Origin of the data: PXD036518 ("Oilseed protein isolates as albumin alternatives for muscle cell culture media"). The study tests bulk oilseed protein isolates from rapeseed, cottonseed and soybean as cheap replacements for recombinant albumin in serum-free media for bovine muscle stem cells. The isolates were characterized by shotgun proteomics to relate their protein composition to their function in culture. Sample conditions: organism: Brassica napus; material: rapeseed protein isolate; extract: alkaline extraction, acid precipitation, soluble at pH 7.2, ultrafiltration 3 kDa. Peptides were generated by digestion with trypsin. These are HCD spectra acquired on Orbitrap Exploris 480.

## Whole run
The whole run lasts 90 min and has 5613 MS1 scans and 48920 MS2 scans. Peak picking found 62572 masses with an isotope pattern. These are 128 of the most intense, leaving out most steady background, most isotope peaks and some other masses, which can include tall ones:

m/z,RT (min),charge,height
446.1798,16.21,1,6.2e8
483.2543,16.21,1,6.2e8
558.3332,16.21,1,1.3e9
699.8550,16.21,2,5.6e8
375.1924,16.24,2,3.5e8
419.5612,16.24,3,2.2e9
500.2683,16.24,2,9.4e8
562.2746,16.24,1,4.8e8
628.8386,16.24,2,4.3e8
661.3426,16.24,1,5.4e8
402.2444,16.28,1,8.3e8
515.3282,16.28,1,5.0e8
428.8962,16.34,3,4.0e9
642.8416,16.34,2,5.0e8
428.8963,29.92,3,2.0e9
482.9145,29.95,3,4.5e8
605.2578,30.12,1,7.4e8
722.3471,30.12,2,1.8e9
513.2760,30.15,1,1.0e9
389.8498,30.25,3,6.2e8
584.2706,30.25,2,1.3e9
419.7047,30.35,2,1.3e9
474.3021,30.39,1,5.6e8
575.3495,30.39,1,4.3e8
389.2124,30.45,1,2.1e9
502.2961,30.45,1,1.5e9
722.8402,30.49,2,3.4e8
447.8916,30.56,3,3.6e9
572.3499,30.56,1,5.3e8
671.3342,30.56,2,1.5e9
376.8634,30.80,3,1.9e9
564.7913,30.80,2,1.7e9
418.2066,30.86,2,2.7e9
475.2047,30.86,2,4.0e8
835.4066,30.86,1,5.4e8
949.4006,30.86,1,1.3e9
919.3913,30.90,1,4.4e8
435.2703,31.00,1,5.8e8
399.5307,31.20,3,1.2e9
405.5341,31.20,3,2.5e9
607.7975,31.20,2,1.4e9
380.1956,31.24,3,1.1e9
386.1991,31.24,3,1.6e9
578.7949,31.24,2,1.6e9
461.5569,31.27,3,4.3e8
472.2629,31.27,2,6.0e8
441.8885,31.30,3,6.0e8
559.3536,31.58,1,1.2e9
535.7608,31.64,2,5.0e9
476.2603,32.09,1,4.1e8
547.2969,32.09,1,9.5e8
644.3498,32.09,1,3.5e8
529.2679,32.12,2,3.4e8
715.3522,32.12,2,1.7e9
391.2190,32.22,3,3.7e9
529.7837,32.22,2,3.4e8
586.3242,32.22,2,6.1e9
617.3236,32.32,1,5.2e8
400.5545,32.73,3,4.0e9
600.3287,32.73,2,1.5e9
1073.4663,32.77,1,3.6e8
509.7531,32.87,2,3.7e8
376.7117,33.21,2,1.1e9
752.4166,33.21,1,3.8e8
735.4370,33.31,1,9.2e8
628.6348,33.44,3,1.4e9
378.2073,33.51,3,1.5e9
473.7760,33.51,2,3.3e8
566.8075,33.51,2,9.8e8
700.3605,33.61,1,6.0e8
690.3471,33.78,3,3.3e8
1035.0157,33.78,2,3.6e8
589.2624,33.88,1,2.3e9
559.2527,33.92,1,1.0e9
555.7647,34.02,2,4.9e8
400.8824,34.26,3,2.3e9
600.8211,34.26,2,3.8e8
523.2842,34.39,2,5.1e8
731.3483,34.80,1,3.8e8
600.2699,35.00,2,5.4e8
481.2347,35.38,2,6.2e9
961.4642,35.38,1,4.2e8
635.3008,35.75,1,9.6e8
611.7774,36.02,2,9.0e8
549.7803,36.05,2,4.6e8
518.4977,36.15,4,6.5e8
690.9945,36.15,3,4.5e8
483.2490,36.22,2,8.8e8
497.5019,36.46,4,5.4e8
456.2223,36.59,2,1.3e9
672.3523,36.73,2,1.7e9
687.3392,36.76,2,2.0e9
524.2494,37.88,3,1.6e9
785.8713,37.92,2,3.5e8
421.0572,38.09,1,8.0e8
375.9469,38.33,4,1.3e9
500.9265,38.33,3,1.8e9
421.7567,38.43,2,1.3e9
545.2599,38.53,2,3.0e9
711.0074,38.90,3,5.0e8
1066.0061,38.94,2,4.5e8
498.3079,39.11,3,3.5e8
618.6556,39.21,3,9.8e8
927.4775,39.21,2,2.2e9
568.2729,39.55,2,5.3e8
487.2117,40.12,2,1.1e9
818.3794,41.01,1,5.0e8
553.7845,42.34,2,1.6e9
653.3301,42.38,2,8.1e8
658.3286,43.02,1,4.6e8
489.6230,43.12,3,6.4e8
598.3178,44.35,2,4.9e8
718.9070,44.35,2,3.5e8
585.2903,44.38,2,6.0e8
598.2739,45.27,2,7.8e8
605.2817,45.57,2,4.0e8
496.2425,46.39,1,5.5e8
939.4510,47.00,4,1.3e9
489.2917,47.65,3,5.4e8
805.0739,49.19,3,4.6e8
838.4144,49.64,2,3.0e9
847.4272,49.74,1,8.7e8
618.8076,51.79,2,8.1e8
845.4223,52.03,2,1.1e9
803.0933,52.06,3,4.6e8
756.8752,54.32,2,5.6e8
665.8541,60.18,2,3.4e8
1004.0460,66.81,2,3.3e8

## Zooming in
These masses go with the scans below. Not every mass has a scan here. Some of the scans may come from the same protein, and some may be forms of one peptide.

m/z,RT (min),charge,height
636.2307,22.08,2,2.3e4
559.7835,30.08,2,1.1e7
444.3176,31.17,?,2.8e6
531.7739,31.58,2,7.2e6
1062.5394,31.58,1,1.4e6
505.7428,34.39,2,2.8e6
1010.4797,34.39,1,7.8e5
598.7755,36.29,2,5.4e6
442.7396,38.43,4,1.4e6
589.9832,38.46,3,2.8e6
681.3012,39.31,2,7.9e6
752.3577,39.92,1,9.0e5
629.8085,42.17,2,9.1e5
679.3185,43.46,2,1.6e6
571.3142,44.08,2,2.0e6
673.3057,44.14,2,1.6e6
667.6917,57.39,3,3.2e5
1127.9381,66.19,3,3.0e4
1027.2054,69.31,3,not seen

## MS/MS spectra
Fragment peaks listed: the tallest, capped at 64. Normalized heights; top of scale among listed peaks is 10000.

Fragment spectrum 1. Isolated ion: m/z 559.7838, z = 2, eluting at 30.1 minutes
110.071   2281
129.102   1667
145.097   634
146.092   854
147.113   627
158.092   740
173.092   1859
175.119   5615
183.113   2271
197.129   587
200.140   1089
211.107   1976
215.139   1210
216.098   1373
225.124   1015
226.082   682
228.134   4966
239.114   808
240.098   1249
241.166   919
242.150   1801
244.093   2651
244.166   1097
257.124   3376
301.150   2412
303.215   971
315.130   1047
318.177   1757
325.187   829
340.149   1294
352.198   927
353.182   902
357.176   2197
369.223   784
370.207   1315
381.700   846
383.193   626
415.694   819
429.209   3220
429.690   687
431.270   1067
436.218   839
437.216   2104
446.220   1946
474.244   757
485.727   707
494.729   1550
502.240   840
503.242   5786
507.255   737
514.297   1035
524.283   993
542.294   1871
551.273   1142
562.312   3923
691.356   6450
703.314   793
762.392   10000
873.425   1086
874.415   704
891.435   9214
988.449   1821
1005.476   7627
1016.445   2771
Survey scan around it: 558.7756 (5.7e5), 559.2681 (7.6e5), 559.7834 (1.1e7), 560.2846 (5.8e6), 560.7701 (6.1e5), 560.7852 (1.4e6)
Best hit: INEAEMQKR, very strong, 99%
Identified fragments:
158.092	y1-NH3
175.119	y1
200.140	a2
211.107	b2-NH3
216.098	NE-CO internal
226.082	NE-H2O internal
228.134	b2
244.093	NE internal
303.215	y2
315.130	NEA internal
340.149	b3-NH3
357.176	b3
381.700	y6²⁺
431.270	y3
437.216	y7-H2O²⁺
446.220	y7²⁺
494.729	y8-NH3²⁺
503.242	y8²⁺
551.273	prec-NH3²⁺
562.312	y4
691.356	y5
762.392	y6
873.425	y7-H2O
874.415	y7-NH3
891.435	y7
988.449	y8-NH3
1005.476	y8

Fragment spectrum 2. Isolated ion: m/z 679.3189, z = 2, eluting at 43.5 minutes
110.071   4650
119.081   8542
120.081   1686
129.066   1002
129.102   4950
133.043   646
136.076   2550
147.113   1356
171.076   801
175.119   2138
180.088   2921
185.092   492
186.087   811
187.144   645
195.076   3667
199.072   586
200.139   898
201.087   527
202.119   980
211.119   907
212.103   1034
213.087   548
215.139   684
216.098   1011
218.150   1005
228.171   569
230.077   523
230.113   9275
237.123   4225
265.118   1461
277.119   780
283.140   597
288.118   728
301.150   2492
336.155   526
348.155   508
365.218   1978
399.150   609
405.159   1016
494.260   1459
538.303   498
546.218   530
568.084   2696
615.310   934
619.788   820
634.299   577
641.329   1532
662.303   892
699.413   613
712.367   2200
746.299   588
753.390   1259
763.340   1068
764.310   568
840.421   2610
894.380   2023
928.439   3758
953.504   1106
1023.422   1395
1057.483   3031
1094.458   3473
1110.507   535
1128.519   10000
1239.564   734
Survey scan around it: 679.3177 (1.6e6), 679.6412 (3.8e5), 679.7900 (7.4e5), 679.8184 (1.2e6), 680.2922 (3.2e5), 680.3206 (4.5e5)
Best hit: TQAESEAFEFAK, very strong, 99%
Identified fragments:
120.081	imm. F
129.102	y1-H2O
147.113	y1
200.139	y2-H2O
202.119	a2
212.103	b2-H2O
213.087	b2-NH3
218.150	y2
230.113	b2
283.140	b3-H2O
288.118	AES internal
301.150	b3
348.155	EAF internal
365.218	y3
494.260	y4
619.788	y11-H2O²⁺
641.329	y5
712.367	y6
928.439	y8
1057.483	y9
1110.507	y10-H2O
1128.519	y10

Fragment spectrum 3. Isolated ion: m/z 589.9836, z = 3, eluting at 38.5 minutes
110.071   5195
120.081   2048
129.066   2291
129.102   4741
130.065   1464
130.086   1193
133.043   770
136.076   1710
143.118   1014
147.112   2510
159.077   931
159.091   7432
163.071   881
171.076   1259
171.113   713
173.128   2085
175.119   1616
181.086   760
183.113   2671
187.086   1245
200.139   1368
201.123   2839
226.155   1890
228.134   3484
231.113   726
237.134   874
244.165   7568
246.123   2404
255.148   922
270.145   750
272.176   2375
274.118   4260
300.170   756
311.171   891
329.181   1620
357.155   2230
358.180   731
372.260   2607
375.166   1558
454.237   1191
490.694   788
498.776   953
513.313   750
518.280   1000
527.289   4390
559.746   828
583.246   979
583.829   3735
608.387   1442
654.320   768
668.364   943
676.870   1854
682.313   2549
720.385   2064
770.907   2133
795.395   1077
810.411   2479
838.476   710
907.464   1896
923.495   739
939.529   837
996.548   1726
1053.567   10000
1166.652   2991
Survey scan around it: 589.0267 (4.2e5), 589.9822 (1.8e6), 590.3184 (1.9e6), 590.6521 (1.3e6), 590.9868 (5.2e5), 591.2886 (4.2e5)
Best hit: GAVTSWLGGTTEHVKPK, very strong, 99%
Identified fragments:
110.071	imm. H
129.066	b2
129.102	y1-H2O
130.086	y1-NH3
143.118	AV-CO internal
147.112	y1
159.077	GT internal
159.091	imm. W
171.113	AV internal
173.128	VT-CO internal
183.113	VT-H2O internal
200.139	a3
201.123	VT internal
226.155	y2-H2O
228.134	b3
237.134	HV internal
244.165	y2
246.123	SW-CO internal
272.176	WL-CO internal
274.118	SW internal
300.170	WL internal
311.171	b4-H2O
329.181	b4
357.155	TSW-H2O internal
372.260	y3
375.166	TSW internal
498.776	y9²⁺
518.280	y10-H2O²⁺
527.289	y10²⁺
583.829	y11²⁺
608.387	y5
676.870	y12²⁺
720.385	y13²⁺
770.907	y14²⁺
838.476	y7
939.529	y8
996.548	y9
1053.567	y10
1166.652	y11

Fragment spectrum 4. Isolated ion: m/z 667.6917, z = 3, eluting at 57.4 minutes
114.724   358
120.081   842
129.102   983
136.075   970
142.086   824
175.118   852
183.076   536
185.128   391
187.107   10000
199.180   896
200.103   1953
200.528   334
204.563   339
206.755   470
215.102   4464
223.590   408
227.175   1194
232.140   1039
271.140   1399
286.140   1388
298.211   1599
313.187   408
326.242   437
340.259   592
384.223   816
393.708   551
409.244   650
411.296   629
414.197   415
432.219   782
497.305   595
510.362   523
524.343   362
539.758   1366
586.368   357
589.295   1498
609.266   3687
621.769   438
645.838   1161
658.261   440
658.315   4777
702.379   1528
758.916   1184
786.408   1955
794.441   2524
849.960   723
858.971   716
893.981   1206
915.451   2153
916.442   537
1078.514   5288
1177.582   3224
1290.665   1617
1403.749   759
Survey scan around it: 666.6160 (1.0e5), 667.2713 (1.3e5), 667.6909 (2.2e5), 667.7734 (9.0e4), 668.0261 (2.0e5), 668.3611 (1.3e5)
Best hit: DVAQALLLVYEKPEAEGR, very strong, 99%
Identified fragments:
136.075	imm. Y
175.118	y1
185.128	AL internal
187.107	a2
199.180	LL-CO internal
200.103	AQ internal
215.102	b2
227.175	LL internal
232.140	y2
271.140	AQA internal
286.140	b3
298.211	ALL internal
313.187	QAL internal
326.242	LLV internal
340.259	LLL internal
384.223	AQAL internal
393.708	y7²⁺
411.296	ALLL internal
414.197	b4
432.219	y4
539.758	y9²⁺
589.295	y10²⁺
645.838	y11²⁺
658.315	y6
702.379	y12²⁺
758.916	y13²⁺
786.408	y7
794.441	y14²⁺
849.960	y15-NH3²⁺
893.981	y16²⁺
915.451	y8
1078.514	y9
1177.582	y10
1290.665	y11
1403.749	y12

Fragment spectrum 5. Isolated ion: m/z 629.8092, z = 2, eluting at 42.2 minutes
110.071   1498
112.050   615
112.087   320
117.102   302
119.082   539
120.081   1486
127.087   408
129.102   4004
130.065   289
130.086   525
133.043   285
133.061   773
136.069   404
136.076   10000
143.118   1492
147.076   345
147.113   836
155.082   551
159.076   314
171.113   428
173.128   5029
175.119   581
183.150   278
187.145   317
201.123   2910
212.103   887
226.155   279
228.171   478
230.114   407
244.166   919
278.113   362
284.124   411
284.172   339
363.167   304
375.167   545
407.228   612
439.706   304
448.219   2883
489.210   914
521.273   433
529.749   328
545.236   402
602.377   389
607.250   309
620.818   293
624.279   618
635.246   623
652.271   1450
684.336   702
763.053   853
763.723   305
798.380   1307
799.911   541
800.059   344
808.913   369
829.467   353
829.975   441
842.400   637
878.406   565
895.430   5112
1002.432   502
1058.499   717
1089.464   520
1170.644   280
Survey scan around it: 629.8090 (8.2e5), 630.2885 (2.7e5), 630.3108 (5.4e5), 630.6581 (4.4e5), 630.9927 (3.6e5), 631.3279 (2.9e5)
Best hit: SLYPNYNYPK, very strong, 99%
Identified fragments:
129.102	y1-H2O
130.086	y1-NH3
136.076	imm. Y
147.113	y1
173.128	a2
201.123	b2
212.103	PN internal
226.155	y2-H2O
244.166	y2
278.113	NY internal
375.167	YPN internal
407.228	y3
439.706	y7-NH3²⁺
448.219	y7²⁺
489.210	PNYN internal
521.273	y4
529.749	y8²⁺
652.271	PNYNY internal
684.336	y5
798.380	y6
878.406	y7-NH3
895.430	y7
1058.499	y8

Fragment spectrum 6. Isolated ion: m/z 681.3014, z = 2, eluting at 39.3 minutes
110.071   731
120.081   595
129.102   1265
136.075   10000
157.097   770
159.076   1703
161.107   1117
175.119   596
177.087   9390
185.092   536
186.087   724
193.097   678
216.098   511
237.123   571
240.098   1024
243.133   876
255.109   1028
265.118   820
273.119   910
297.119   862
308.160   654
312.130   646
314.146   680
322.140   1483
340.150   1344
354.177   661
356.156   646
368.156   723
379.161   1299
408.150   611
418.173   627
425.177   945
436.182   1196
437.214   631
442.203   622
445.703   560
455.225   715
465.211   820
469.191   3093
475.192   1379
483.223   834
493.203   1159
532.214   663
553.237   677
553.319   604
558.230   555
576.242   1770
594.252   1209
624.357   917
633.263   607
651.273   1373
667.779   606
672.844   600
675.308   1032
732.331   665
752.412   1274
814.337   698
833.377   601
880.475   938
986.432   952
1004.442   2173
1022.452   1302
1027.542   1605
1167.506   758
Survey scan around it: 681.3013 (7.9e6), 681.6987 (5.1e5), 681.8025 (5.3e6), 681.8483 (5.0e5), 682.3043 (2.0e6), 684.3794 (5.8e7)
Best hit: VGGGTTGYGTGGGYTG, weak, 60%
Identified fragments:
129.102	a2
136.075	imm. Y
157.097	b2
159.076	y2-H2O
177.087	y2
216.098	GGT internal
237.123	YT-CO internal
265.118	YT internal
273.119	GGGT internal
322.140	y3-H2O
340.150	y3
354.177	b5-H2O
379.161	y4-H2O
436.182	y5-H2O
455.225	b6-H2O
493.203	y6-H2O
594.252	y7-H2O
651.273	y8-H2O
675.308	b8-H2O
732.331	b9-H2O
814.337	y9-H2O
833.377	b10-H2O
1004.442	b13-H2O
1022.452	b13
1167.506	b14-H2O

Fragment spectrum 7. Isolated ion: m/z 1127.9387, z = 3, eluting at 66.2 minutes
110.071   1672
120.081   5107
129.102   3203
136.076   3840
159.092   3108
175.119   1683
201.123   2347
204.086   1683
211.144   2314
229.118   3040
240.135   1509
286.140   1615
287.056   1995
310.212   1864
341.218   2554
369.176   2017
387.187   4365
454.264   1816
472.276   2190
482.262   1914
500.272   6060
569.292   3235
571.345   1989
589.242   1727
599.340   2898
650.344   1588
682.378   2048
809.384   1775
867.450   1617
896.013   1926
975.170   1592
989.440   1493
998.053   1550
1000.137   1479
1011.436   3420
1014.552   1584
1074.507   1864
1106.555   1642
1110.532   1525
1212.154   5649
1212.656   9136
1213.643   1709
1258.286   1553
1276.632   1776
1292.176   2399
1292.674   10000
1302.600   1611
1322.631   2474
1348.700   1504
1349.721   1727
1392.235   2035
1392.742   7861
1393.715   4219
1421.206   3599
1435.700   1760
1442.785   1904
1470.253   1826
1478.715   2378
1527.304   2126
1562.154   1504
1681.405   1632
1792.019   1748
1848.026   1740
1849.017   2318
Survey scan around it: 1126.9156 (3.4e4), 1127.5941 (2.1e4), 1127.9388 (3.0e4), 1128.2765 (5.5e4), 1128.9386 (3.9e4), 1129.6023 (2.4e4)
Best hit: TGIDLVSIC(cam)PTMVFGPVLQQHTVNASTLALAK, strong, 90%
Identified fragments:
110.071	imm. H
120.081	imm. F
129.102	y1-H2O
201.123	y2-NH3
286.140	GID internal
310.212	PVL internal
341.218	VLQ internal
369.176	b4-H2O
387.187	b4
472.276	a5
482.262	b5-H2O
500.272	b5
571.345	a6
599.340	b6
896.013	y17²⁺
998.053	y19²⁺
1212.154	y23²⁺
1212.656	y23²⁺ isotope
1292.176	y24²⁺
1392.235	y26²⁺
1848.026	y18
1849.017	y18 isotope

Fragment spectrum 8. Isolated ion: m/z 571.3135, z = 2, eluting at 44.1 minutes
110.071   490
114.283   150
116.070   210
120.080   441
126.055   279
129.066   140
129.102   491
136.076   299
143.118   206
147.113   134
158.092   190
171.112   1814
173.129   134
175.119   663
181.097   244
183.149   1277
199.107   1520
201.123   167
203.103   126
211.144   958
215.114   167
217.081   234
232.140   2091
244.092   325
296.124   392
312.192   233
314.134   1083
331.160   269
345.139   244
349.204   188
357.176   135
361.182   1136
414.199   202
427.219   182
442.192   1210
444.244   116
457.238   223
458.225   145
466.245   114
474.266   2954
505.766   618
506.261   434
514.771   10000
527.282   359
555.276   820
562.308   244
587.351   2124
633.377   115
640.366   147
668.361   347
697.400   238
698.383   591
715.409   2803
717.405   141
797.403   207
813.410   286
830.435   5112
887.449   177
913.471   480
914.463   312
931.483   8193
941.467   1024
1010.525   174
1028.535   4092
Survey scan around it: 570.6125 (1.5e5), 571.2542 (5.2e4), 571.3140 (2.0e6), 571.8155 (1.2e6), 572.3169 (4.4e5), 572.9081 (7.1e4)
Best hit: IPTDQILEGR, very strong, 99%
Identified fragments:
158.092	y1-NH3
171.112	PT-CO internal
175.119	y1
181.097	PT-H2O internal
183.149	a2
199.107	PT internal
211.144	b2
215.114	y2-NH3
217.081	TD internal
232.140	y2
244.092	DQ internal
296.124	PTD-H2O internal
312.192	b3
314.134	PTD internal
345.139	TDQ internal
349.204	y6-H2O²⁺
357.176	DQI internal
361.182	y3
427.219	b4
442.192	PTDQ internal
457.238	y4-NH3
458.225	TDQI internal
466.245	y8²⁺
474.266	y4
505.766	y9-H2O²⁺
506.261	y9-NH3²⁺
514.771	y9²⁺
527.282	a5
555.276	b5
562.308	prec-H2O²⁺
587.351	y5
640.366	a6
668.361	b6
697.400	y6-H2O
698.383	y6-NH3
715.409	y6
813.410	y7-NH3
830.435	y7
913.471	y8-H2O
914.463	y8-NH3
931.483	y8
1010.525	y9-H2O
1028.535	y9

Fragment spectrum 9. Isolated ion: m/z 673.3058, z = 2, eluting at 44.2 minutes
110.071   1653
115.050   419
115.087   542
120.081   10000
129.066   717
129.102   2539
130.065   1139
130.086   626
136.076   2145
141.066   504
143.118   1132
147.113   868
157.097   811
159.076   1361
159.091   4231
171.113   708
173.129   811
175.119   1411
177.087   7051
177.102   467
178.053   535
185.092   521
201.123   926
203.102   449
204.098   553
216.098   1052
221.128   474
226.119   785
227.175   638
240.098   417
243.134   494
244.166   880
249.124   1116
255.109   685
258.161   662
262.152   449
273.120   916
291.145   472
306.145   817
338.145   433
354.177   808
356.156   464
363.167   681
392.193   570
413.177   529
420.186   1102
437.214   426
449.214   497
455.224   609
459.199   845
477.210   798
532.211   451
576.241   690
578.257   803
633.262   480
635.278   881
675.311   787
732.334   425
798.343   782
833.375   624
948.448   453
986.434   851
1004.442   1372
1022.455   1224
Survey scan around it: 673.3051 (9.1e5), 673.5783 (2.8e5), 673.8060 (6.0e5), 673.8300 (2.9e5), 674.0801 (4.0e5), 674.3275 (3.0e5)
Best hit: VGGGTTGYGTGGGFTG, weak, 60%
Identified fragments:
115.050	GG internal
120.081	imm. F
129.102	a2
136.076	imm. Y
157.097	b2
159.076	y2-H2O
177.087	y2
185.092	TT-H2O internal
203.102	TT internal
216.098	GGT internal
221.128	FT-CO internal
249.124	FT internal
273.120	GGGT internal
306.145	y3-H2O
354.177	b5-H2O
363.167	y4-H2O
420.186	y5-H2O
455.224	b6-H2O
477.210	y6-H2O
578.257	y7-H2O
635.278	y8-H2O
675.311	b8-H2O
732.334	b9-H2O
798.343	y9-H2O
833.375	b10-H2O
1004.442	b13-H2O
1022.455	b13

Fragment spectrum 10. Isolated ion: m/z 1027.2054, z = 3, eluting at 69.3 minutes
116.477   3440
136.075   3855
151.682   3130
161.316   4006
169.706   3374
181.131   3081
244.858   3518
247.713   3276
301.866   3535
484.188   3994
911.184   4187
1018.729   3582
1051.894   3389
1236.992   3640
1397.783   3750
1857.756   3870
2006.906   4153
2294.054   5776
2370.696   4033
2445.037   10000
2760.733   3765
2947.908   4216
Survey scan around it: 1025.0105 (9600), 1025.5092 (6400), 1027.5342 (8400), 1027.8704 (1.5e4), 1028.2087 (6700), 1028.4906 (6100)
Best hit: unidentified

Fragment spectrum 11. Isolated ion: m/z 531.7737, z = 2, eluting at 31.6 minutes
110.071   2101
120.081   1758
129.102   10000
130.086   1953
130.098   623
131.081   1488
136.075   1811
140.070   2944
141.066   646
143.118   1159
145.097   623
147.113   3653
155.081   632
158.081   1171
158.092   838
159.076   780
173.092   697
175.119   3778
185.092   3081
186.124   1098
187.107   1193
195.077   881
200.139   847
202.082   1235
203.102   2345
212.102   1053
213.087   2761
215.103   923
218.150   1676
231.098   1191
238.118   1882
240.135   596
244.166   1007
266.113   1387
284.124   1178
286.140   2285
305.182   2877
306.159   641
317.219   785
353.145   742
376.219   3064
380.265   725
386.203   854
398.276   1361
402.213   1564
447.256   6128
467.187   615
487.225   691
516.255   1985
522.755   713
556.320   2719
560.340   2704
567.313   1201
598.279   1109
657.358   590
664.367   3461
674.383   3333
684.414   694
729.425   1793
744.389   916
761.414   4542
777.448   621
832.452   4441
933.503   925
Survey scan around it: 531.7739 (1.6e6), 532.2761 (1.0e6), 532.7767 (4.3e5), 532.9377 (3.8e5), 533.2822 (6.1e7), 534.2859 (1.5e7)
Best hit: ETASNIAASAK, very strong, 99%
Identified fragments:
129.102	y1-H2O
130.086	y1-NH3
147.113	y1
200.139	y2-H2O
203.102	a2
213.087	b2-H2O
218.150	y2
231.098	b2
284.124	b3-H2O
305.182	y3
376.219	y4
386.203	ASNI internal
447.256	y5
560.340	y6
598.279	b6-H2O
657.358	y7-NH3
674.383	y7
744.389	y8-NH3
761.414	y8
832.452	y9
933.503	y10

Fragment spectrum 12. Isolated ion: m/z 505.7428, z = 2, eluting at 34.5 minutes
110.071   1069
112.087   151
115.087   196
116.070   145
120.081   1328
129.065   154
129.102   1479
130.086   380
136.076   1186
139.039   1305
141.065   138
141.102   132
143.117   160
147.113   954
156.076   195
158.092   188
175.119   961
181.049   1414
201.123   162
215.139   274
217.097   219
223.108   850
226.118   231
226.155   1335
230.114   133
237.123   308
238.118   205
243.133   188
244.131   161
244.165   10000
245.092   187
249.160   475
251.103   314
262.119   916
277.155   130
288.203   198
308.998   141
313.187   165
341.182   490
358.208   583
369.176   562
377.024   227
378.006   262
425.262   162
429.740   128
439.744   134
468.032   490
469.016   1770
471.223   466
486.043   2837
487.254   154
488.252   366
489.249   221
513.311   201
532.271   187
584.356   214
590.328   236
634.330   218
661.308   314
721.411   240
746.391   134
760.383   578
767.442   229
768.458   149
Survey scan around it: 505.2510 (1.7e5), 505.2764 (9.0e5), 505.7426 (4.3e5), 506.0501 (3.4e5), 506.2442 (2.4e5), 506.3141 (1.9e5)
Best hit: SYVEVEER, weak, 40%; alternatively YSVEDIER, very weak, 20%
More than one sequence is compatible with the scan.
Identified fragments for the leading candidate:
112.087	imm. R-NH3
136.076	imm. Y
158.092	y1-NH3
175.119	y1
223.108	a2
251.103	b2
532.271	y4
661.308	y5
760.383	y6

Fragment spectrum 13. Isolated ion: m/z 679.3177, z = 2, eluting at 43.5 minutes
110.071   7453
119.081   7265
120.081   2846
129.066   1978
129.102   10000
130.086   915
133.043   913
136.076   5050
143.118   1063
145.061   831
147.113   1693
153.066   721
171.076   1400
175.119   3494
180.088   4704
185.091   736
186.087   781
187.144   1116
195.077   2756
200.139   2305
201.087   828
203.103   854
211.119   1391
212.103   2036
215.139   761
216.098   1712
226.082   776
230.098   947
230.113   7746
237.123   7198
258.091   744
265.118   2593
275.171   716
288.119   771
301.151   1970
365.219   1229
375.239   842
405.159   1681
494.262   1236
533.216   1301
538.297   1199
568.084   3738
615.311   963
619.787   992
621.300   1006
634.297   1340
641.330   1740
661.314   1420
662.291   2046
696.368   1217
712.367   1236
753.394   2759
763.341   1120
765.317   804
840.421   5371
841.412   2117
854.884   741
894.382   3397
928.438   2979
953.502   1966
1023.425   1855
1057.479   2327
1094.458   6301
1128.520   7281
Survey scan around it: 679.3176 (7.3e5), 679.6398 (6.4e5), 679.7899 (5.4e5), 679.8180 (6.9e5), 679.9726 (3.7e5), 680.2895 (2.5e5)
Same precursor as scan 2 and at about the same time. Recurring here: that scan's y1, y3, y4, y5, y6, y8, y9 and y10.
Best hit: TQAESEAFEFAK, very strong, 99%
Identified fragments:
120.081	imm. F
129.102	y1-H2O
130.086	y1-NH3
147.113	y1
200.139	y2-H2O
212.103	b2-H2O
230.113	b2
288.119	AES internal
301.151	b3
365.219	y3
494.262	y4
619.787	y11-H2O²⁺
641.330	y5
712.367	y6
841.412	y7
928.438	y8
1057.479	y9
1128.520	y10

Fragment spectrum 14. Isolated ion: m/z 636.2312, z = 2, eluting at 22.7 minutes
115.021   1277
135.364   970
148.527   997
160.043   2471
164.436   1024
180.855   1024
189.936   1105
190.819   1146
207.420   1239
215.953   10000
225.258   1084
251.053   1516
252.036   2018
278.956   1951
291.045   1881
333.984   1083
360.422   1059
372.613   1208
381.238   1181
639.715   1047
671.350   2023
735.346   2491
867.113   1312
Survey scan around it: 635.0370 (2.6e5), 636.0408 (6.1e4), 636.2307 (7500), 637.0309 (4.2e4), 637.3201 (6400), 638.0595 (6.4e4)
Best hit: no peptide assigned

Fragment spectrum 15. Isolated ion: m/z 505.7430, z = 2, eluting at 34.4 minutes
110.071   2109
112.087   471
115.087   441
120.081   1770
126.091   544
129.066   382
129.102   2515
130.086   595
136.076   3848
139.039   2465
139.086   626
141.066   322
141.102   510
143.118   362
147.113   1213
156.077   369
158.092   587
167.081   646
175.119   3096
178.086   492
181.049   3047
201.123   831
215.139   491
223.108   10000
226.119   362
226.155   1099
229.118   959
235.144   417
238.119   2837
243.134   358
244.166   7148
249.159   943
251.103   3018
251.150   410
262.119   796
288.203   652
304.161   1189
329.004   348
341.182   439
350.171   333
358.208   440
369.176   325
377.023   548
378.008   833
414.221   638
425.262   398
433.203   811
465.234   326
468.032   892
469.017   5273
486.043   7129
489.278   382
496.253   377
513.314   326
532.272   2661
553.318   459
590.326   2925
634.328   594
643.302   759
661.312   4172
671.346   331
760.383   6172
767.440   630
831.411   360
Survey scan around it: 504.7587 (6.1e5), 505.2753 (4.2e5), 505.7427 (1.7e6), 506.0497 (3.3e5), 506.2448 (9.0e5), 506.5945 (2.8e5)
Best hit: SYVEVEER, strong, 90%
Identified fragments:
112.087	imm. R-NH3
136.076	imm. Y
158.092	y1-NH3
175.119	y1
223.108	a2
251.103	b2
304.161	y2
350.171	b3
433.203	y3
532.272	y4
643.302	y5-H2O
661.312	y5
760.383	y6

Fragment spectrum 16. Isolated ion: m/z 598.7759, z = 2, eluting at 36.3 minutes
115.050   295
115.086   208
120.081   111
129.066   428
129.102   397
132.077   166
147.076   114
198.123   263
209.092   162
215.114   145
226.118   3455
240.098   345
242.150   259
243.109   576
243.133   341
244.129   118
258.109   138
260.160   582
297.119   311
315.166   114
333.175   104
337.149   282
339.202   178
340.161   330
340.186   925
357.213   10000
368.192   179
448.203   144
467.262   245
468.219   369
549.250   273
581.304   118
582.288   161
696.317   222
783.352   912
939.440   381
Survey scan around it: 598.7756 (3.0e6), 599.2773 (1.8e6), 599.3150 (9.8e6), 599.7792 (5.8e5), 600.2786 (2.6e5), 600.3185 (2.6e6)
Best hit: EQGVSFTDEGK, strong, 90%
Identified fragments:
120.081	imm. F
129.102	y1-H2O
240.098	b2-H2O
258.109	b2
297.119	b3-H2O
315.166	y3-H2O
333.175	y3
448.203	y4
549.250	y5
696.317	y6
783.352	y7
939.440	y9

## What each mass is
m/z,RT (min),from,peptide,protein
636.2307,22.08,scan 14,unknown,-
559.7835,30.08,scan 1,INEAEMQKR,Group I late embryogenesis abundant protein (Q56UQ3)
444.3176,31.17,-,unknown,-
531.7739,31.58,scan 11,ETASNIAASAK,Group I late embryogenesis abundant protein (Q56UQ3)
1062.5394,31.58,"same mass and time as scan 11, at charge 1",ETASNIAASAK,Group I late embryogenesis abundant protein (Q56UQ3)
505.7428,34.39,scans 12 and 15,SYVEVEER,hypothetical protein (A0A817B2D6)
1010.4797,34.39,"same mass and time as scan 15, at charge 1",SYVEVEER,hypothetical protein (A0A817B2D6)
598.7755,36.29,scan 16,EQGVSFTDEGK,Low-temperature-induced 65 kDa protein (A0ABQ8DSM5)
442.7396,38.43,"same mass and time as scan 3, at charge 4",GAVTSWLGGTTEHVKPK,Low-temperature-induced 65 kDa protein (A0ABQ8DSM5)
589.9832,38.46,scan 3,GAVTSWLGGTTEHVKPK,Low-temperature-induced 65 kDa protein (A0ABQ8DSM5)
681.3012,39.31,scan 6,VGGGTTGYGTGGGYTG (uncertain),"Group I late embryogenesis abundant protein (Q56UQ3), if the peptide is right"
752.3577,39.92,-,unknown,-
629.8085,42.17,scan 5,SLYPNYNYPK,hypothetical protein (A0A817B2D6)
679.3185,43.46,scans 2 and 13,TQAESEAFEFAK,hypothetical protein (A0A817B2D6)
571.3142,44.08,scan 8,IPTDQILEGR,Low-temperature-induced 65 kDa protein (A0ABQ8DSM5)
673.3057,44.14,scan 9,VGGGTTGYGTGGGFTG (uncertain),"a variant or close relative of Group I late embryogenesis abundant protein (Q56UQ3), if the peptide is right"
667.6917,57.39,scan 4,DVAQALLLVYEKPEAEGR,hypothetical protein (A0A817B2D6)
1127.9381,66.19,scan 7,TGIDLVSIC(cam)PTMVFGPVLQQHTVNASTLALAK,hypothetical protein (A0A817B2D6)
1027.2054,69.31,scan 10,unknown,-

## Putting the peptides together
- Scans 1 and 11: 2 peptides of Group I late embryogenesis abundant protein (Q56UQ3). These scans cover residues 6-16 and 52-60 of its 159 residues. Scans 6 and 9 may belong here too.
- Scans 2, 4, 5, 7, 13 and 15: 5 peptides of hypothetical protein (DARMORV10_A04P25860.1, A0A817B2D6). These scans cover residues 168-179, 181-212, 233-250 and 269-286 of its 322 residues. Scan 12 may belong here too.
- Scans 3, 8 and 16: 3 peptides of Low-temperature-induced 65 kDa protein (HID58_009440, A0ABQ8DSM5). These scans cover residues 588-608 and 622-638 of its 678 residues.